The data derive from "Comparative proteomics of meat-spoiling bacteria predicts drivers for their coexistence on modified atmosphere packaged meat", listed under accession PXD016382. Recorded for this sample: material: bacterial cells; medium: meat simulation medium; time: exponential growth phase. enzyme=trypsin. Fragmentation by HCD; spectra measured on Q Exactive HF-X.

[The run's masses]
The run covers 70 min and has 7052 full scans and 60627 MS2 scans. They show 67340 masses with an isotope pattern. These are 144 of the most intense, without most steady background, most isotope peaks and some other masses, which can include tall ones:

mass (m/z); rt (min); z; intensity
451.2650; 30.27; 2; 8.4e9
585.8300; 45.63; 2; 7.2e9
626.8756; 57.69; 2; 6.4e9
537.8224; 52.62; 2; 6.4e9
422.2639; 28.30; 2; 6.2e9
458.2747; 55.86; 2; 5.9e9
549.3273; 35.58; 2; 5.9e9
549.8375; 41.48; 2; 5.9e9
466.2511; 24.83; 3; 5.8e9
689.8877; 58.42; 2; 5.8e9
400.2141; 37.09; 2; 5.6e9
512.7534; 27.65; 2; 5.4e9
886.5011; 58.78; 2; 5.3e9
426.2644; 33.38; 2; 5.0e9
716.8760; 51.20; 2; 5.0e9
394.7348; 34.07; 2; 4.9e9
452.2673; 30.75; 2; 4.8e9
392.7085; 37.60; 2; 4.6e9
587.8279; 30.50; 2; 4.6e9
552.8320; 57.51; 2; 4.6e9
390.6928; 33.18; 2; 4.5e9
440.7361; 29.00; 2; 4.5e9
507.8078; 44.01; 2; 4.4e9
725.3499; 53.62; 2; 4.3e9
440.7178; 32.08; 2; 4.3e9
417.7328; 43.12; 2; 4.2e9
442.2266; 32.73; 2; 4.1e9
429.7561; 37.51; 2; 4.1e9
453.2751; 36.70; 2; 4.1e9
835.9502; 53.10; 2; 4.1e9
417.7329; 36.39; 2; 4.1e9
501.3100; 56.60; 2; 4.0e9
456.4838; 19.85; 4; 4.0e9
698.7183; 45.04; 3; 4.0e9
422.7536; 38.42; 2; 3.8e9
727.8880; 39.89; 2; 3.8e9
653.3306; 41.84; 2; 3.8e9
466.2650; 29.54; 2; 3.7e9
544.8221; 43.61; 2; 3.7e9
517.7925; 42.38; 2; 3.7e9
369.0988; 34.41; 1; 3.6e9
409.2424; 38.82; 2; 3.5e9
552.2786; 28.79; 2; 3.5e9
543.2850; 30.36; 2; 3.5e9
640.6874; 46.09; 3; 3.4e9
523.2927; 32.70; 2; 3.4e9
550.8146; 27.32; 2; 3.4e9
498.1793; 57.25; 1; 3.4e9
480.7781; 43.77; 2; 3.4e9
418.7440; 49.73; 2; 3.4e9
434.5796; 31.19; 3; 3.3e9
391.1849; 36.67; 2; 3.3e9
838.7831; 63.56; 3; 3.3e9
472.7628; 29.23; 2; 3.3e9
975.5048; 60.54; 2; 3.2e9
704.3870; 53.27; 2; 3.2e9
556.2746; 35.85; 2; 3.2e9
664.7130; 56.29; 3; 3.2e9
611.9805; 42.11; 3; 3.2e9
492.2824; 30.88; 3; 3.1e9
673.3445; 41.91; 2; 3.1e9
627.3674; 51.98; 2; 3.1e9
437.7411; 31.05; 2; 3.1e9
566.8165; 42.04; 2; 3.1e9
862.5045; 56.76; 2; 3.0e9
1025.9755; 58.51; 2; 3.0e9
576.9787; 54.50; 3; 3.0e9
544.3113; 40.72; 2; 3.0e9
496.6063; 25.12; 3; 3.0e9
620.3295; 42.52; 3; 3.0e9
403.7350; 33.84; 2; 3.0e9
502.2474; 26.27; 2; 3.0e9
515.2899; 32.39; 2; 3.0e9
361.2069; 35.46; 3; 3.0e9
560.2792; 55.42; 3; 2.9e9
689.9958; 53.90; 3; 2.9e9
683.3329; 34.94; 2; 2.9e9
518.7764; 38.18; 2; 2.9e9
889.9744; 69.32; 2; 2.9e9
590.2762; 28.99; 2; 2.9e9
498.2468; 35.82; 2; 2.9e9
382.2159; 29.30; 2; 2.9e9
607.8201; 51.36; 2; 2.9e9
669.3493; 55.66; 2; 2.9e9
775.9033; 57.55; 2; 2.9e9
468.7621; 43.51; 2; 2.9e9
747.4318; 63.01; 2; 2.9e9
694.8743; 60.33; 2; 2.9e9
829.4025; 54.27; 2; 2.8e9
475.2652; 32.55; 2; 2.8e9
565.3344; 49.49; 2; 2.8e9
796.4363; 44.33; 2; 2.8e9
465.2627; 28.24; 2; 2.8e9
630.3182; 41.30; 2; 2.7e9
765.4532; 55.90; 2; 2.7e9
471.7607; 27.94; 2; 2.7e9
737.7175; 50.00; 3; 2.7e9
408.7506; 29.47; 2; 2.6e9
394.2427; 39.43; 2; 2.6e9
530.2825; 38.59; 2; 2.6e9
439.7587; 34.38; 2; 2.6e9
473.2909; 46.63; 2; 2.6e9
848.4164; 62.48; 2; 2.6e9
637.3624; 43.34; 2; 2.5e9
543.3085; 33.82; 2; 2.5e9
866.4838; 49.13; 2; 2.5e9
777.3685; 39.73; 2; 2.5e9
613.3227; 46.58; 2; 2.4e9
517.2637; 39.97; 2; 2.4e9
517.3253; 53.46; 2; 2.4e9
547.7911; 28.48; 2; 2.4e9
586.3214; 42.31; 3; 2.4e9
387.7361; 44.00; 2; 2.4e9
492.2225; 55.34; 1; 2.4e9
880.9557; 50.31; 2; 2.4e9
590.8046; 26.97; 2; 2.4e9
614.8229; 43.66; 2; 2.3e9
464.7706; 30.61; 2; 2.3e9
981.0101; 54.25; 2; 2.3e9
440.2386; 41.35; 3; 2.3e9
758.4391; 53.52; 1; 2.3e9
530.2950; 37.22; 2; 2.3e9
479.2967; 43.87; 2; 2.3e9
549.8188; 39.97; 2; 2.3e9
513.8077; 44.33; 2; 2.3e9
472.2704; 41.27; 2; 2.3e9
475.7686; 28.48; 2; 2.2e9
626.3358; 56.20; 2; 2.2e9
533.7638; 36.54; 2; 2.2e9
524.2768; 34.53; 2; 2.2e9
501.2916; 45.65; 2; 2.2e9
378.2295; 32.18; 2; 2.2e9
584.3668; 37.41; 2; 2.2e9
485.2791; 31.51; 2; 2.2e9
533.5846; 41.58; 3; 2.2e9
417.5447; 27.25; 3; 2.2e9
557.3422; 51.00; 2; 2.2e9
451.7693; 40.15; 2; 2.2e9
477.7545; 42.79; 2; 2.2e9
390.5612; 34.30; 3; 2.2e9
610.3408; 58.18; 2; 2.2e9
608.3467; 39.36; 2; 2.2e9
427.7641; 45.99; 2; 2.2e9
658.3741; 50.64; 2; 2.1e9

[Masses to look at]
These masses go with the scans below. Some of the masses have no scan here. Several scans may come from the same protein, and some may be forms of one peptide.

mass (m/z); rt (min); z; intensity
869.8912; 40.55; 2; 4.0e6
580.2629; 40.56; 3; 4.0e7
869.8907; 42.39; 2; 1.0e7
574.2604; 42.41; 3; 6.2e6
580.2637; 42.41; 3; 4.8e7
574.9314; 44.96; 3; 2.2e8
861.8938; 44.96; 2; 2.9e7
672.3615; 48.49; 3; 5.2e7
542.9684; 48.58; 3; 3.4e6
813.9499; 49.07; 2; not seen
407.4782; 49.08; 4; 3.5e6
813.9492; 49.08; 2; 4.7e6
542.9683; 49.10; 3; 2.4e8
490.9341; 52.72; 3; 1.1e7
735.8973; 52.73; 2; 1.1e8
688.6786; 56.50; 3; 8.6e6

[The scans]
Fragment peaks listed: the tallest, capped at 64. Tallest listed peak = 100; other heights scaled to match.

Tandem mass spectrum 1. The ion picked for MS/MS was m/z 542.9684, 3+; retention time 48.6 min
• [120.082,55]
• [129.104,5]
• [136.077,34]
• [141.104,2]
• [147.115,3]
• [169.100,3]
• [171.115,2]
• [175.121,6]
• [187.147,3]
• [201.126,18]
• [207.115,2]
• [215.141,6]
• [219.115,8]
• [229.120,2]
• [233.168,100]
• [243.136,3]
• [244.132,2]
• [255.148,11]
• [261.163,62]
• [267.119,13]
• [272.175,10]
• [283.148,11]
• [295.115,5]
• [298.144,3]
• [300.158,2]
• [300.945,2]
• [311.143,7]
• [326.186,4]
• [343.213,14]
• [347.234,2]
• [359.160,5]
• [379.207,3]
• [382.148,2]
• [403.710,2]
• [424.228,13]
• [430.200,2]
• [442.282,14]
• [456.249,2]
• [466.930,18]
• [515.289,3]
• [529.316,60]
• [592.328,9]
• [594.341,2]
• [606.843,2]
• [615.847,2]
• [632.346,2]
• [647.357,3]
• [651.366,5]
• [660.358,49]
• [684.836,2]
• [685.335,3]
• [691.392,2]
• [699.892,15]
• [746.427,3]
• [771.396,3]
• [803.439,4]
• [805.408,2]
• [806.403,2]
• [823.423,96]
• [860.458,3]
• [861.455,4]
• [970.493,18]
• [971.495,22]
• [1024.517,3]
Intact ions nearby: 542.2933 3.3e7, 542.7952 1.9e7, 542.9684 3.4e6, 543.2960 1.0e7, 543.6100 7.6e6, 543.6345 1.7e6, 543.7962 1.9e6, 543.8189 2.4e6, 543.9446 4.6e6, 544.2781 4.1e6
Suggested sequence: DIPAELKDLAEEKR [90%]
Protein: Elongation factor G (fusA, A0AB35FZQ1)
Annotated peaks: 175.121 [y1], 201.126 [a2], 229.120 [b2], 466.930 [y12^3+], 606.843 [y10-H2O^2+], 615.847 [y10^2+], 632.346 [y5], 651.366 [y11^2+], 699.892 [y12^2+], 860.458 [y7]
Another precursor seems to contribute: IFYMSVAPR (2+), giving 261.163 [b2], 272.175 [y2], 343.213 [y3], 424.228 [b3], 442.282 [y4], 529.316 [y5], 660.358 [y6], 823.423 [y7], 970.493 [y8]

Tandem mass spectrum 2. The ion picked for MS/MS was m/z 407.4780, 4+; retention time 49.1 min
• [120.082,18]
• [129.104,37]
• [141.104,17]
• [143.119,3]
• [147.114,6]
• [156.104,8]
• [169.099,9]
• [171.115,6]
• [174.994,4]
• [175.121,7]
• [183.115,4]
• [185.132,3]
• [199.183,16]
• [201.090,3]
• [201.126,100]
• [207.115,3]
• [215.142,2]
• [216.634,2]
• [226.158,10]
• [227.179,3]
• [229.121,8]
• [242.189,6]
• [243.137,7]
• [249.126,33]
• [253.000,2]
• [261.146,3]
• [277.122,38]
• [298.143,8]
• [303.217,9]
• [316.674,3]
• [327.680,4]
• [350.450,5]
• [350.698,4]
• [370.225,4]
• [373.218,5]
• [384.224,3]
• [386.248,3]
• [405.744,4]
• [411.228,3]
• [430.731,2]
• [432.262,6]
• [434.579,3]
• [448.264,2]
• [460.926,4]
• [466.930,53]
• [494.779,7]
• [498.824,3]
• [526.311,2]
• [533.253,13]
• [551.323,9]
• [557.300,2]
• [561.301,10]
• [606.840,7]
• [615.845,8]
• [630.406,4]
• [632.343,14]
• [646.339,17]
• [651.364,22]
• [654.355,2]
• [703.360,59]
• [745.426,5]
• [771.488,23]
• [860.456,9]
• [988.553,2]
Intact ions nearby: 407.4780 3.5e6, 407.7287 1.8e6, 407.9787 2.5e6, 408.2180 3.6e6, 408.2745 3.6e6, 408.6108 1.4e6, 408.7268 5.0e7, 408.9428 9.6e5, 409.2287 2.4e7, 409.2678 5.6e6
Same neutral mass as scan 1, at another charge. Shared peaks include that scan's b2, y1, y5, y7, y10^2+, y11^2+ and y12^3+.
Suggested sequence: DIPAELKDLAEEKR [99%]
Protein: Elongation factor G (fusA, A0AB35FZQ1)
Annotated peaks: 141.104 [int PA-CO], 169.099 [int PA], 175.121 [y1], 185.132 [int LA], 201.090 [int AE], 201.126 [a2], 215.142 [int EL-CO], 216.634 [y3^2+], 229.121 [b2], 242.189 [int LK], 243.137 [int EL], 298.143 [int PAE], 303.217 [y2], 316.674 [y5^2+], 350.450 [y12^4+], 350.698 [y12^4+ M+1], 373.218 [y6^2+], 384.224 [b7^2+], 411.228 [int IPAE], 430.731 [y7^2+], 432.262 [y3], 434.579 [y11^3+], 466.930 [y12^3+], 494.779 [y8^2+], 551.323 [y9^2+], 561.301 [y4], 606.840 [y10-H2O^2+], 615.845 [y10^2+], 632.343 [y5], 651.364 [y11^2+], 654.355 [int PAELKD], 745.426 [y6], 860.456 [y7], 988.553 [y8]

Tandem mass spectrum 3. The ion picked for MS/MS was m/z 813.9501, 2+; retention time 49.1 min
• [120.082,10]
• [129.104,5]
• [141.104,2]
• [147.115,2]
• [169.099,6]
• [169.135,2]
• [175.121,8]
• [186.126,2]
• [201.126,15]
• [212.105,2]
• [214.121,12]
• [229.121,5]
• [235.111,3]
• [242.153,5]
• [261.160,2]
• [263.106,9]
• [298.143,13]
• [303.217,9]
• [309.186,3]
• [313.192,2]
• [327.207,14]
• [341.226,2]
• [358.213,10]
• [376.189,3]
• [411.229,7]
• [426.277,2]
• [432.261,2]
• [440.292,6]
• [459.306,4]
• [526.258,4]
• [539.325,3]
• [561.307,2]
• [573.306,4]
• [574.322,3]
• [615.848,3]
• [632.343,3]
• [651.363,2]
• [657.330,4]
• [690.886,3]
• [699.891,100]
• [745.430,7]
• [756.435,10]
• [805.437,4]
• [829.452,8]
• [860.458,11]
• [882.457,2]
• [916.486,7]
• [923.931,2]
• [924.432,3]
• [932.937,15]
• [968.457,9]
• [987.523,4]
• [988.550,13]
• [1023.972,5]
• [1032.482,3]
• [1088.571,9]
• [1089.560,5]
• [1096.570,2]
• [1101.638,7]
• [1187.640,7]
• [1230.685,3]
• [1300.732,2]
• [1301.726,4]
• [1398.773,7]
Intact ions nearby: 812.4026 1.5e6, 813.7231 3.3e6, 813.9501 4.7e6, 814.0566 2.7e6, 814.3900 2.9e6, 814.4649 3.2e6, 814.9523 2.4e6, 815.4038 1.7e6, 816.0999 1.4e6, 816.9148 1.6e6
Same neutral mass as scan 1, in a different charge state. The peaks in common include scan 1's b2, y1, y5, y7, y10^2+, y11^2+ and y12^2+.
Suggested sequence: DIPAELKDLAEEKR [99%]
Protein: Elongation factor G (fusA, A0AB35FZQ1)
Annotated peaks: 141.104 [int PA-CO], 169.099 [int PA], 175.121 [y1], 201.126 [a2], 229.121 [b2], 298.143 [int PAE], 303.217 [y2], 411.229 [int IPAE], 432.261 [y3], 526.258 [b5], 539.325 [int PAELK], 561.307 [y4], 615.848 [y10^2+], 632.343 [y5], 651.363 [y11^2+], 690.886 [y12-H2O^2+], 699.891 [y12^2+], 745.430 [y6], 756.435 [y13^2+], 805.437 [p-NH3^2+], 860.458 [y7], 988.550 [y8], 1101.638 [y9], 1230.685 [y10], 1301.726 [y11], 1398.773 [y12]

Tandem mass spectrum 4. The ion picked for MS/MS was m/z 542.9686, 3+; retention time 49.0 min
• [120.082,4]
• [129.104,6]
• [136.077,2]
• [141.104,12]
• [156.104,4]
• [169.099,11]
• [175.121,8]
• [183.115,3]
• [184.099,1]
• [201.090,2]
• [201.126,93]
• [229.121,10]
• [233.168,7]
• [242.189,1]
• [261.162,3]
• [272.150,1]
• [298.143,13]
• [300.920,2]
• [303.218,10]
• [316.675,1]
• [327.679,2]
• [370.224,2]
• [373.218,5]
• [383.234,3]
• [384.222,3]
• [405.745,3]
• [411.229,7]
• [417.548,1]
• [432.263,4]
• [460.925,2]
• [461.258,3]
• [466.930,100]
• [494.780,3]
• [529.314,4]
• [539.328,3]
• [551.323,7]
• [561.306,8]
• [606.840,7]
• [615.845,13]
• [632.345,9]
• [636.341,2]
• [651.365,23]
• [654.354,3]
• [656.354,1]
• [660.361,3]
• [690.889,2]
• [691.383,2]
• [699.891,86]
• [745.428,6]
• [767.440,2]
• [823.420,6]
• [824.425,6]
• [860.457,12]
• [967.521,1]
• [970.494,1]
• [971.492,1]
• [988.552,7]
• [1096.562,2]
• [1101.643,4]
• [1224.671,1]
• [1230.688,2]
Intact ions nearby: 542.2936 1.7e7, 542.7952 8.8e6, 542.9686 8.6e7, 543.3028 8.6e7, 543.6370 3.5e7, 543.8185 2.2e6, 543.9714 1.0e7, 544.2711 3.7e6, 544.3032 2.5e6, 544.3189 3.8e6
Same precursor as scan 1 and at about the same time. Recurring here: that scan's b2, y1, y5, y7, y10^2+, y11^2+, y12^2+ and y12^3+.
Suggested sequence: DIPAELKDLAEEKR [99%]
Protein: Elongation factor G (fusA, A0AB35FZQ1)
Annotated peaks: 141.104 [int PA-CO], 169.099 [int PA], 175.121 [y1], 201.090 [int AE], 201.126 [a2], 229.121 [b2], 242.189 [int LK], 272.150 [y4-H2O^2+], 298.143 [int PAE], 303.218 [y2], 316.675 [y5^2+], 373.218 [y6^2+], 384.222 [b7^2+], 411.229 [int IPAE], 432.263 [y3], 466.930 [y12^3+], 494.780 [y8^2+], 539.328 [int PAELK], 551.323 [y9^2+], 561.306 [y4], 606.840 [y10-H2O^2+], 615.845 [y10^2+], 632.345 [y5], 651.365 [y11^2+], 654.354 [int PAELKD], 690.889 [y12-H2O^2+], 691.383 [y12-NH3^2+], 699.891 [y12^2+], 745.428 [y6], 767.440 [b7], 860.457 [y7], 988.552 [y8], 1101.643 [y9], 1230.688 [y10]
Another precursor seems to contribute: IFYMSVAPR (2+), giving 261.162 [b2], 529.314 [y5], 660.361 [y6], 823.420 [y7], 970.494 [y8]

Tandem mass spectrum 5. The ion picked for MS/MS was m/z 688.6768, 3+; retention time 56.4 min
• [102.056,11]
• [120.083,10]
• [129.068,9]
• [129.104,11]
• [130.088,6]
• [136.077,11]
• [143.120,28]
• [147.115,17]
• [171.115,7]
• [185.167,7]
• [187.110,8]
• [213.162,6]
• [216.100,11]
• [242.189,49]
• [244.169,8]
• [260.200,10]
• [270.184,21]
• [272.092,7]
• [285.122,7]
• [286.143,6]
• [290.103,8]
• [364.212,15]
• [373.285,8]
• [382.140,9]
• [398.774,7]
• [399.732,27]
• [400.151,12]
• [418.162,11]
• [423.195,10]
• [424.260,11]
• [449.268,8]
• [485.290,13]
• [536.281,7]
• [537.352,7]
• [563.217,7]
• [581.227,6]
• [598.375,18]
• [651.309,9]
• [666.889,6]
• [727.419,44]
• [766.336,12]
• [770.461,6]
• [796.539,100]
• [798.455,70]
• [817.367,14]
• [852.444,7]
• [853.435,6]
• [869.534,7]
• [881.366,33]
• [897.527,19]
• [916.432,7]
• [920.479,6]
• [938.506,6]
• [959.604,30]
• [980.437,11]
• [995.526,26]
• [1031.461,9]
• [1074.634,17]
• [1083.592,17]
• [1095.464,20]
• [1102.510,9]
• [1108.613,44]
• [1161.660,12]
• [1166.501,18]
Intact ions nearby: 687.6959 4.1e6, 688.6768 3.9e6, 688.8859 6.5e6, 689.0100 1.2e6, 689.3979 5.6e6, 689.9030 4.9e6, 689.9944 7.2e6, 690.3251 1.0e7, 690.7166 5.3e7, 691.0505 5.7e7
Suggested sequence: RNTLIEAVADVDDDLM[Oxidation]EK with an M+1 precursor [99%]
Protein: Elongation factor G (fusA, A0AB35FZQ1)
Annotated peaks: 102.056 [immonium E], 129.104 [y1-H2O], 130.088 [y1-NH3], 147.115 [y1], 286.143 [int VAD], 364.212 [b6^2+], 399.732 [b7^2+], 423.195 [y3], 449.268 [b8^2+], 485.290 [b4], 536.281 [y4], 598.375 [b5], 651.309 [y5], 727.419 [b6], 766.336 [y6], 770.461 [a7], 798.455 [b7], 817.367 [y7-CH4SO], 869.534 [a8], 881.366 [y7], 897.527 [b8], 916.432 [y8-CH4SO], 980.437 [y8], 1031.461 [y9-CH4SO], 1083.592 [b10], 1095.464 [y9], 1102.510 [y10-CH4SO], 1166.501 [y10]

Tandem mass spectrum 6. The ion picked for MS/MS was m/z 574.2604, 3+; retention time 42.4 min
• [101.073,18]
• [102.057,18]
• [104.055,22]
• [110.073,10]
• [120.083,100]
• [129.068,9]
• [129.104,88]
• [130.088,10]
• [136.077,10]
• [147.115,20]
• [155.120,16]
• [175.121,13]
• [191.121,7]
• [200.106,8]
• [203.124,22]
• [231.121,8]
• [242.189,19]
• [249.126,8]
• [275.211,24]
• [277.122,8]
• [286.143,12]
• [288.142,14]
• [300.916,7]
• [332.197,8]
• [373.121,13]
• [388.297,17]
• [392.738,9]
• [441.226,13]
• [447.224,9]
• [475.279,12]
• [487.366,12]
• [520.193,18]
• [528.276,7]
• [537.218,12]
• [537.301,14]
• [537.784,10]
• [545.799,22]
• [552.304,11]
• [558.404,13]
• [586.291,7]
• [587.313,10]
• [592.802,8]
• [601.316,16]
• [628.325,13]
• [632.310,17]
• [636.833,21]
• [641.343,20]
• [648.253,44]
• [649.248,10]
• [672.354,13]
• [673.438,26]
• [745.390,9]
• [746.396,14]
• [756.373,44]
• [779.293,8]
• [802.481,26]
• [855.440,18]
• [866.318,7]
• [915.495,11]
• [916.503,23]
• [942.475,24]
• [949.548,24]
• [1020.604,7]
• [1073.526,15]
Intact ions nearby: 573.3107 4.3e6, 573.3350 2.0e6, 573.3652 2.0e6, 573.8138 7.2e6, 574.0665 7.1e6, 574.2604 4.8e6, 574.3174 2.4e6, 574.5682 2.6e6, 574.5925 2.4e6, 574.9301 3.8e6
Suggested sequence: M[Oxidation]GAD[Dehydrated]FQMSVDSIHER [85%]; else something unlisted [15%]
Protein: Elongation factor G (fusA, A0AB35FZQ1)
Annotated peaks: 101.073 [immonium Q], 102.057 [immonium E], 104.055 [immonium M], 110.073 [immonium H], 120.083 [immonium F], 175.121 [y1], 373.121 [b4], 441.226 [y3], 520.193 [b5], 641.343 [y5], 648.253 [b6], 756.373 [y6], 779.293 [b7], 855.440 [y7], 942.475 [y8], 1073.526 [y9]

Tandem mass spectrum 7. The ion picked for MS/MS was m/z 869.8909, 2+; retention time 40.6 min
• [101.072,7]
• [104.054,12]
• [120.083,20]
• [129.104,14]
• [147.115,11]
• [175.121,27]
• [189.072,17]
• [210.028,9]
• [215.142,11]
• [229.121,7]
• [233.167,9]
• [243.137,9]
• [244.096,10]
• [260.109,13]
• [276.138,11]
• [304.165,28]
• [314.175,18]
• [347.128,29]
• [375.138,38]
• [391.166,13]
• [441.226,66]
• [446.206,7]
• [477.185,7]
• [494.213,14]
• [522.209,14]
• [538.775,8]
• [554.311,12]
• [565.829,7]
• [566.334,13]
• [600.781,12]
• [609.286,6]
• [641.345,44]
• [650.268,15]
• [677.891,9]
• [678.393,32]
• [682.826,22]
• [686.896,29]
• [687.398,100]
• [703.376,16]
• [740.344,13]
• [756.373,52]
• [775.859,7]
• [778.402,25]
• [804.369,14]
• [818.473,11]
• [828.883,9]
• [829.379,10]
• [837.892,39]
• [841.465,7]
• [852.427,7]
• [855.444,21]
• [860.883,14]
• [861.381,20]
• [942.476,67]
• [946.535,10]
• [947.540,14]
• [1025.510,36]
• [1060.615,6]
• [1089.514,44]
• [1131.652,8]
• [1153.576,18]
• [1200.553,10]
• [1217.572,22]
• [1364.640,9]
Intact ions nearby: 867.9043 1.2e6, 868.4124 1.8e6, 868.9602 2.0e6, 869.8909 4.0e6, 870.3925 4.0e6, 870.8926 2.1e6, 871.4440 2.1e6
Against scan 6, this peptide measures about 18.01 Da heavier. Recurring here: scan 6's y1, y3, y5, y6, y7 and y8.
Suggested sequence: MGADFQM[Oxidation]SVDSIHER [99%]
Protein: Elongation factor G (fusA, A0AB35FZQ1)
Annotated peaks: 101.072 [immonium Q], 104.054 [immonium M], 120.083 [immonium F], 175.121 [y1], 189.072 [b2], 244.096 [int GAD], 260.109 [b3], 276.138 [int FQ], 304.165 [y2], 375.138 [b4], 391.166 [int DFQ], 441.226 [y3], 494.213 [a5], 522.209 [b5], 554.311 [y4], 600.781 [y10-NH3^2+], 609.286 [y10^2+], 641.345 [y5], 650.268 [b6], 682.826 [y11^2+], 740.344 [y12^2+], 756.373 [y6], 775.859 [y13^2+], 804.369 [y14^2+], 837.892 [p-CH4SO^2+], 855.444 [y7], 860.883 [p-H2O^2+], 861.381 [p-NH3^2+], 942.476 [y8], 1025.510 [y9-CH4SO], 1089.514 [y9], 1153.576 [y10-CH4SO], 1200.553 [y10-NH3], 1217.572 [y10], 1364.640 [y11]

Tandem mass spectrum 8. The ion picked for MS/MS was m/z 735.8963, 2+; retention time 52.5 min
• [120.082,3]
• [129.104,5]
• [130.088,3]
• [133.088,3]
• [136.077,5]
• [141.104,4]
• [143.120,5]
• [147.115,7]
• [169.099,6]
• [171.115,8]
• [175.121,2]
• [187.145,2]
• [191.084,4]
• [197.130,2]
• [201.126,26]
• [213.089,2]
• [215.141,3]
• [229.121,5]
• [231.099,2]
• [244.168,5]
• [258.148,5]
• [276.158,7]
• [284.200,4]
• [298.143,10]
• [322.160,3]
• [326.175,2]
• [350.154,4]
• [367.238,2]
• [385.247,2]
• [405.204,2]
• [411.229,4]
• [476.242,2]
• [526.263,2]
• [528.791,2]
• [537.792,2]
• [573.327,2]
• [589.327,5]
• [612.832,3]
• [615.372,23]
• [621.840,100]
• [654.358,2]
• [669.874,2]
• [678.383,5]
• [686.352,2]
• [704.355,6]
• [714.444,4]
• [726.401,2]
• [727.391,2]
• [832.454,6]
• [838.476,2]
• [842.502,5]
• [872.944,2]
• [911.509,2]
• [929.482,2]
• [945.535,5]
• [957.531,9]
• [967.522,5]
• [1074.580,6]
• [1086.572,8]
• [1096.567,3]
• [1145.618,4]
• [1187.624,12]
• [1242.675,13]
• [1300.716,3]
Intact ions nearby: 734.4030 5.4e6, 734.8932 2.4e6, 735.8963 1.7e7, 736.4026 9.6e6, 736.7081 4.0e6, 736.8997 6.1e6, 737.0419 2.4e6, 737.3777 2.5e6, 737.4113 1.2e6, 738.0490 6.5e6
Against scan 2, the neutral mass is about 156.10 Da lighter. Shared peaks include scan 2's b2. Moved by the same mass: scan 2's y2 to 147.115 (y1 here), y3 to 276.158 (y2 here), y4 to 405.204 (y3 here), y5 to 476.242 (y4 here), y6 to 589.327 (y5 here).
Suggested sequence: DIPAELKDLAEEK [99%]
Protein: Elongation factor G (fusA, A0AB35FZQ1)
Annotated peaks: 129.104 [y1-H2O], 130.088 [y1-NH3], 141.104 [int PA-CO], 147.115 [y1], 169.099 [int PA], 201.126 [a2], 229.121 [b2], 258.148 [y2-H2O], 276.158 [y2], 298.143 [int PAE], 326.175 [b3], 405.204 [y3], 411.229 [int IPAE], 476.242 [y4], 526.263 [b5], 528.791 [y9-H2O^2+], 537.792 [y9^2+], 589.327 [y5], 612.832 [y11-H2O^2+], 621.840 [y11^2+], 654.358 [int PAELKD], 669.874 [y12-NH3^2+], 678.383 [y12^2+], 704.355 [y6], 832.454 [y7], 945.535 [y8], 1074.580 [y9], 1145.618 [y10], 1242.675 [y11]
Another precursor seems to contribute: AVITEDQVPVMLR (2+), giving 171.115 [b2], 175.121 [y1], 284.200 [b3], 385.247 [b4], 615.372 [y5], 714.444 [y6], 842.502 [y7], 957.531 [y8], 1086.572 [y9], 1187.624 [y10], 1300.716 [y11]

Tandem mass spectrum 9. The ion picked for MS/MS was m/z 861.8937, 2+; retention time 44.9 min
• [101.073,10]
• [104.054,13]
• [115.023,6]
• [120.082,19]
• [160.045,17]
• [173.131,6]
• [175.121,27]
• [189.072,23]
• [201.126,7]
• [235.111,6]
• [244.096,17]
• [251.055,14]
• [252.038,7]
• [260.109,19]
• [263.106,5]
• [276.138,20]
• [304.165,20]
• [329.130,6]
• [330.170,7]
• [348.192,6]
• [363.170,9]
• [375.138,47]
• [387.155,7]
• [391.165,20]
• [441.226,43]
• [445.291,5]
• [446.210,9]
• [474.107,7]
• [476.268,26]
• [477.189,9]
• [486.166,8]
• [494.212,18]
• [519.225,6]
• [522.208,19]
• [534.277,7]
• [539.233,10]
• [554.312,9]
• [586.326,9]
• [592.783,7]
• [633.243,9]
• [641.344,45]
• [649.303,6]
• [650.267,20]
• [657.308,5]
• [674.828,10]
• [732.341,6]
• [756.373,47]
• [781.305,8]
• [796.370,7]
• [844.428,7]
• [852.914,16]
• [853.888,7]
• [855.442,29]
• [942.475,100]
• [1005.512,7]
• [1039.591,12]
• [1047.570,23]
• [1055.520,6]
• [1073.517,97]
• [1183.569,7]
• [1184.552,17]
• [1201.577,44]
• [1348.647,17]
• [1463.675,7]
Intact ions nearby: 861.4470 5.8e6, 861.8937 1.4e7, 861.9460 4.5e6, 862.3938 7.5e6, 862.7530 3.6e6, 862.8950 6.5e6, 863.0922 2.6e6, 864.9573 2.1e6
Against scan 7, the neutral mass is about 15.99 Da lighter. The peaks in common include that scan's y1, y2, y3, y4, y5, y6, y7 and y8. Moved by the same mass, divided by the ion's charge: that scan's y9 to 1073.517, y10 to 1201.577, y11 to 1348.647, y11^2+ to 674.828, y12^2+ to 732.341.
Suggested sequence: MGADFQMSVDSIHER [99%]
Protein: Elongation factor G (fusA, A0AB35FZQ1)
Annotated peaks: 101.073 [immonium Q], 104.054 [immonium M], 120.082 [immonium F], 173.131 [int SI-CO], 175.121 [y1], 189.072 [b2], 201.126 [int SI], 235.111 [int DF-CO], 244.096 [int GAD], 260.109 [b3], 263.106 [int DF], 276.138 [int FQ], 304.165 [y2], 375.138 [b4], 391.165 [int DFQ], 441.226 [y3], 446.210 [int QMSV], 494.212 [a5], 522.208 [b5], 554.312 [y4], 592.783 [y10-NH3^2+], 633.243 [b6-NH3], 641.344 [y5], 650.267 [b6], 674.828 [y11^2+], 732.341 [y12^2+], 756.373 [y6], 781.305 [b7], 796.370 [y14^2+], 855.442 [y7], 942.475 [y8], 1073.517 [y9], 1183.569 [y10-H2O], 1184.552 [y10-NH3], 1201.577 [y10], 1348.647 [y11], 1463.675 [y12]

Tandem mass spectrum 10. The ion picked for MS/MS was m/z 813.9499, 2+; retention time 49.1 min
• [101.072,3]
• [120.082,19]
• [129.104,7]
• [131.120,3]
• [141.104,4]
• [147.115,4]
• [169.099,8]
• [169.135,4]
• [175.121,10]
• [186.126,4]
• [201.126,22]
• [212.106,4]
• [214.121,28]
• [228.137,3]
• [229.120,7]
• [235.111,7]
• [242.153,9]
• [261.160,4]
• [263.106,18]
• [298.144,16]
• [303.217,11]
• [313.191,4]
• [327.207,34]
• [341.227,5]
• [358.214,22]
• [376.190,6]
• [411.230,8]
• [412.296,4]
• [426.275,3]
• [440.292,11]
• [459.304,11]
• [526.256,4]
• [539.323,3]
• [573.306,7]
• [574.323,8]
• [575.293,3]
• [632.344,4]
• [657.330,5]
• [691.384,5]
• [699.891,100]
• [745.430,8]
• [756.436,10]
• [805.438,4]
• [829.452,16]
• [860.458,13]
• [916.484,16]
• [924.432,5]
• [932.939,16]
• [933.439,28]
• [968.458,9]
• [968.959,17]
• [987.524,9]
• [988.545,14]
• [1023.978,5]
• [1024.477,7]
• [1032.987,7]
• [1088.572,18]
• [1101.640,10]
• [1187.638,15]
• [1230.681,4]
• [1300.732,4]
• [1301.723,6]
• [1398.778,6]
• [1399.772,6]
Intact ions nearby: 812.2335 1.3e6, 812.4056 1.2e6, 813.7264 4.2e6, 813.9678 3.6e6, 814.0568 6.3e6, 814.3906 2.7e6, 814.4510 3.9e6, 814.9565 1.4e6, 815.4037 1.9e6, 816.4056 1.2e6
The same precursor as scan 3 and at about the same time. Shared peaks include scan 3's y7, y8, y9, y10, y11, y12, y12^2+ and y13^2+.
Suggested sequence: DIPAELKDLAEEKR [99%]
Protein: Elongation factor G (fusA, A0AB35FZQ1)
Annotated peaks: 175.121 [y1], 201.126 [a2], 229.120 [b2], 298.144 [int PAE], 303.217 [y2], 411.230 [int IPAE], 526.256 [b5], 539.323 [int PAELK], 632.344 [y5], 691.384 [y12-NH3^2+], 699.891 [y12^2+], 745.430 [y6], 756.436 [y13^2+], 805.438 [p-NH3^2+], 860.458 [y7], 988.545 [y8], 1101.640 [y9], 1230.681 [y10], 1301.723 [y11], 1398.778 [y12], 1399.772 [y12 M+1]

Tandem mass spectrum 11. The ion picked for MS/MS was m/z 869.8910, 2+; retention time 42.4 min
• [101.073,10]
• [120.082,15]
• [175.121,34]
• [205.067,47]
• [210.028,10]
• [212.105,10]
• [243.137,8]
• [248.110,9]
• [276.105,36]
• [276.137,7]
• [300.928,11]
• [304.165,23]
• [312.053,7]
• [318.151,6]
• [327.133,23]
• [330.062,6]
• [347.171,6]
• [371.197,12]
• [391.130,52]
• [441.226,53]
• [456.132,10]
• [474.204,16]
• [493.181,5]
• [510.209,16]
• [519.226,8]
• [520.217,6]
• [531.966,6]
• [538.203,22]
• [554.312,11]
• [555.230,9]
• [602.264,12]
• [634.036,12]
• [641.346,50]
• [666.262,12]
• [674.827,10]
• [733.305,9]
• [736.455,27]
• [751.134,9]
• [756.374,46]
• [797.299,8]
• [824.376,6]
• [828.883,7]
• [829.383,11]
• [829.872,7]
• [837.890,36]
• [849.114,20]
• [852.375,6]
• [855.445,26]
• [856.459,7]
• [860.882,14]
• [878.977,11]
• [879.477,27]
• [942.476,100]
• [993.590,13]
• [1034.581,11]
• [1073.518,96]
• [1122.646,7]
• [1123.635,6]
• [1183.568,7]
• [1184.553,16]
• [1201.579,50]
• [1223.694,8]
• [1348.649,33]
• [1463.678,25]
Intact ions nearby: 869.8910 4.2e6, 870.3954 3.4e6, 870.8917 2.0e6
Same precursor as scan 7, but 2 min later. A modification may sit on another residue here, which would move the fragments between the two sites. Shared peaks include scan 7's y1, y2, y3, y4, y5, y6, y7 and y8.
Suggested sequence: M[Oxidation]GADFQMSVDSIHER [99%]
Protein: Elongation factor G (fusA, A0AB35FZQ1)
Annotated peaks: 101.073 [immonium Q], 120.082 [immonium F], 175.121 [y1], 205.067 [b2], 212.105 [b3-CH4SO], 248.110 [a3], 276.105 [b3], 276.137 [int FQ], 304.165 [y2], 318.151 [int MSV], 327.133 [b4-CH4SO], 391.130 [b4], 441.226 [y3], 474.204 [b5-CH4SO], 510.209 [a5], 538.203 [b5], 554.312 [y4], 602.264 [b6-CH4SO], 641.346 [y5], 666.262 [b6], 674.827 [y11^2+], 733.305 [b7-CH4SO], 756.374 [y6], 797.299 [b7], 837.890 [p-CH4SO^2+], 855.445 [y7], 860.882 [p-H2O^2+], 942.476 [y8], 1073.518 [y9], 1183.568 [y10-H2O], 1184.553 [y10-NH3], 1201.579 [y10], 1348.649 [y11], 1463.678 [y12]

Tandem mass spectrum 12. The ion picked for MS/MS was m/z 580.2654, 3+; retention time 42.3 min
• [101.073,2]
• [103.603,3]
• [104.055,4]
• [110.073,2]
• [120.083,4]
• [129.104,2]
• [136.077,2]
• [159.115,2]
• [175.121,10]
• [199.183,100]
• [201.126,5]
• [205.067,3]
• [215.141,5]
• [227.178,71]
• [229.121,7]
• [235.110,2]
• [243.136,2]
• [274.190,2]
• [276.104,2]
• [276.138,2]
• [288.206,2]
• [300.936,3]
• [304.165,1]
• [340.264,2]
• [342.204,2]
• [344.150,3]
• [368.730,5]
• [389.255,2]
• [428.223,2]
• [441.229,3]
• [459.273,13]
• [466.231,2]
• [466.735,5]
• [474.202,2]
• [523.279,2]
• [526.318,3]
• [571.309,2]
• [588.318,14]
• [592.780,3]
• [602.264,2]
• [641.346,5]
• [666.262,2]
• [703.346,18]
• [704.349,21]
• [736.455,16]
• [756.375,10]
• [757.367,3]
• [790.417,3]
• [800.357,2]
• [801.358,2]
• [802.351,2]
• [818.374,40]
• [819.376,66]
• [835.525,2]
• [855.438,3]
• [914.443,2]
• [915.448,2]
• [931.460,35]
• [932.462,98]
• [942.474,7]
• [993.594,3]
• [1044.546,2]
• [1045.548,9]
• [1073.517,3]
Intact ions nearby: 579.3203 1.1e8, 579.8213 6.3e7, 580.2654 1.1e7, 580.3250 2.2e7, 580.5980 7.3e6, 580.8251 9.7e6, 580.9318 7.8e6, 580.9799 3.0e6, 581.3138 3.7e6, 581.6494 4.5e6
The same neutral mass as scan 11, at another charge and at about the same time. Shared peaks include scan 11's y1, y2, y3, y5, y6, y7, y8 and y9.
Suggested sequence: M[Oxidation]GADFQMSVDSIHER [90%]
Protein: Elongation factor G (fusA, A0AB35FZQ1)
Annotated peaks: 101.073 [immonium Q], 104.055 [immonium M], 110.073 [immonium H], 120.083 [immonium F], 175.121 [y1], 205.067 [b2], 276.104 [b3], 304.165 [y2], 428.223 [y7^2+], 441.229 [y3], 474.202 [b5-CH4SO], 592.780 [y10-NH3^2+], 602.264 [b6-CH4SO], 641.346 [y5], 666.262 [b6], 756.375 [y6], 855.438 [y7], 942.474 [y8], 1073.517 [y9]
Another precursor seems to contribute: LLIDDEGQVR (2+), giving 227.178 [b2], 274.190 [y2], 340.264 [b3], 459.273 [y4], 588.318 [y5], 703.346 [y6], 818.374 [y7], 931.460 [y8], 1044.546 [y9]

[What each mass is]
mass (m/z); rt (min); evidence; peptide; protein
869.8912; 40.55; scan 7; MGADFQM[Oxidation]SVDSIHER; fusA
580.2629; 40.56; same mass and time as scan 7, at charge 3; MGADFQM[Oxidation]SVDSIHER; fusA
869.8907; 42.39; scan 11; M[Oxidation]GADFQMSVDSIHER; fusA
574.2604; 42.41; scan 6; M[Oxidation]GAD[Dehydrated]FQMSVDSIHER; fusA
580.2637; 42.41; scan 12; M[Oxidation]GADFQMSVDSIHER; fusA
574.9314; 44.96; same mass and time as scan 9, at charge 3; MGADFQMSVDSIHER; fusA
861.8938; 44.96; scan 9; MGADFQMSVDSIHER; fusA
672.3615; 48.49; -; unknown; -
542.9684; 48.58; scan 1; DIPAELKDLAEEKR; fusA
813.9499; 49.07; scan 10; DIPAELKDLAEEKR; fusA
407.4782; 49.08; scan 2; DIPAELKDLAEEKR; fusA
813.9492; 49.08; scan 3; DIPAELKDLAEEKR; fusA
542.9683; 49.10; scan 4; DIPAELKDLAEEKR; fusA
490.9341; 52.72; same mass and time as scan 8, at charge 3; DIPAELKDLAEEK; fusA
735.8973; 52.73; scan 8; DIPAELKDLAEEK; fusA
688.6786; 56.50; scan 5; RNTLIEAVADVDDDLM[Oxidation]EK with an M+1 precursor; fusA

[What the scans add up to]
- Scans 1, 2, 3, 4, 5, 6, 7, 8, 9, 10, 11 and 12: 4 peptides of Elongation factor G (fusA, A0AB35FZQ1). These scans cover residues 150-164 and 208-238 of its 703 residues.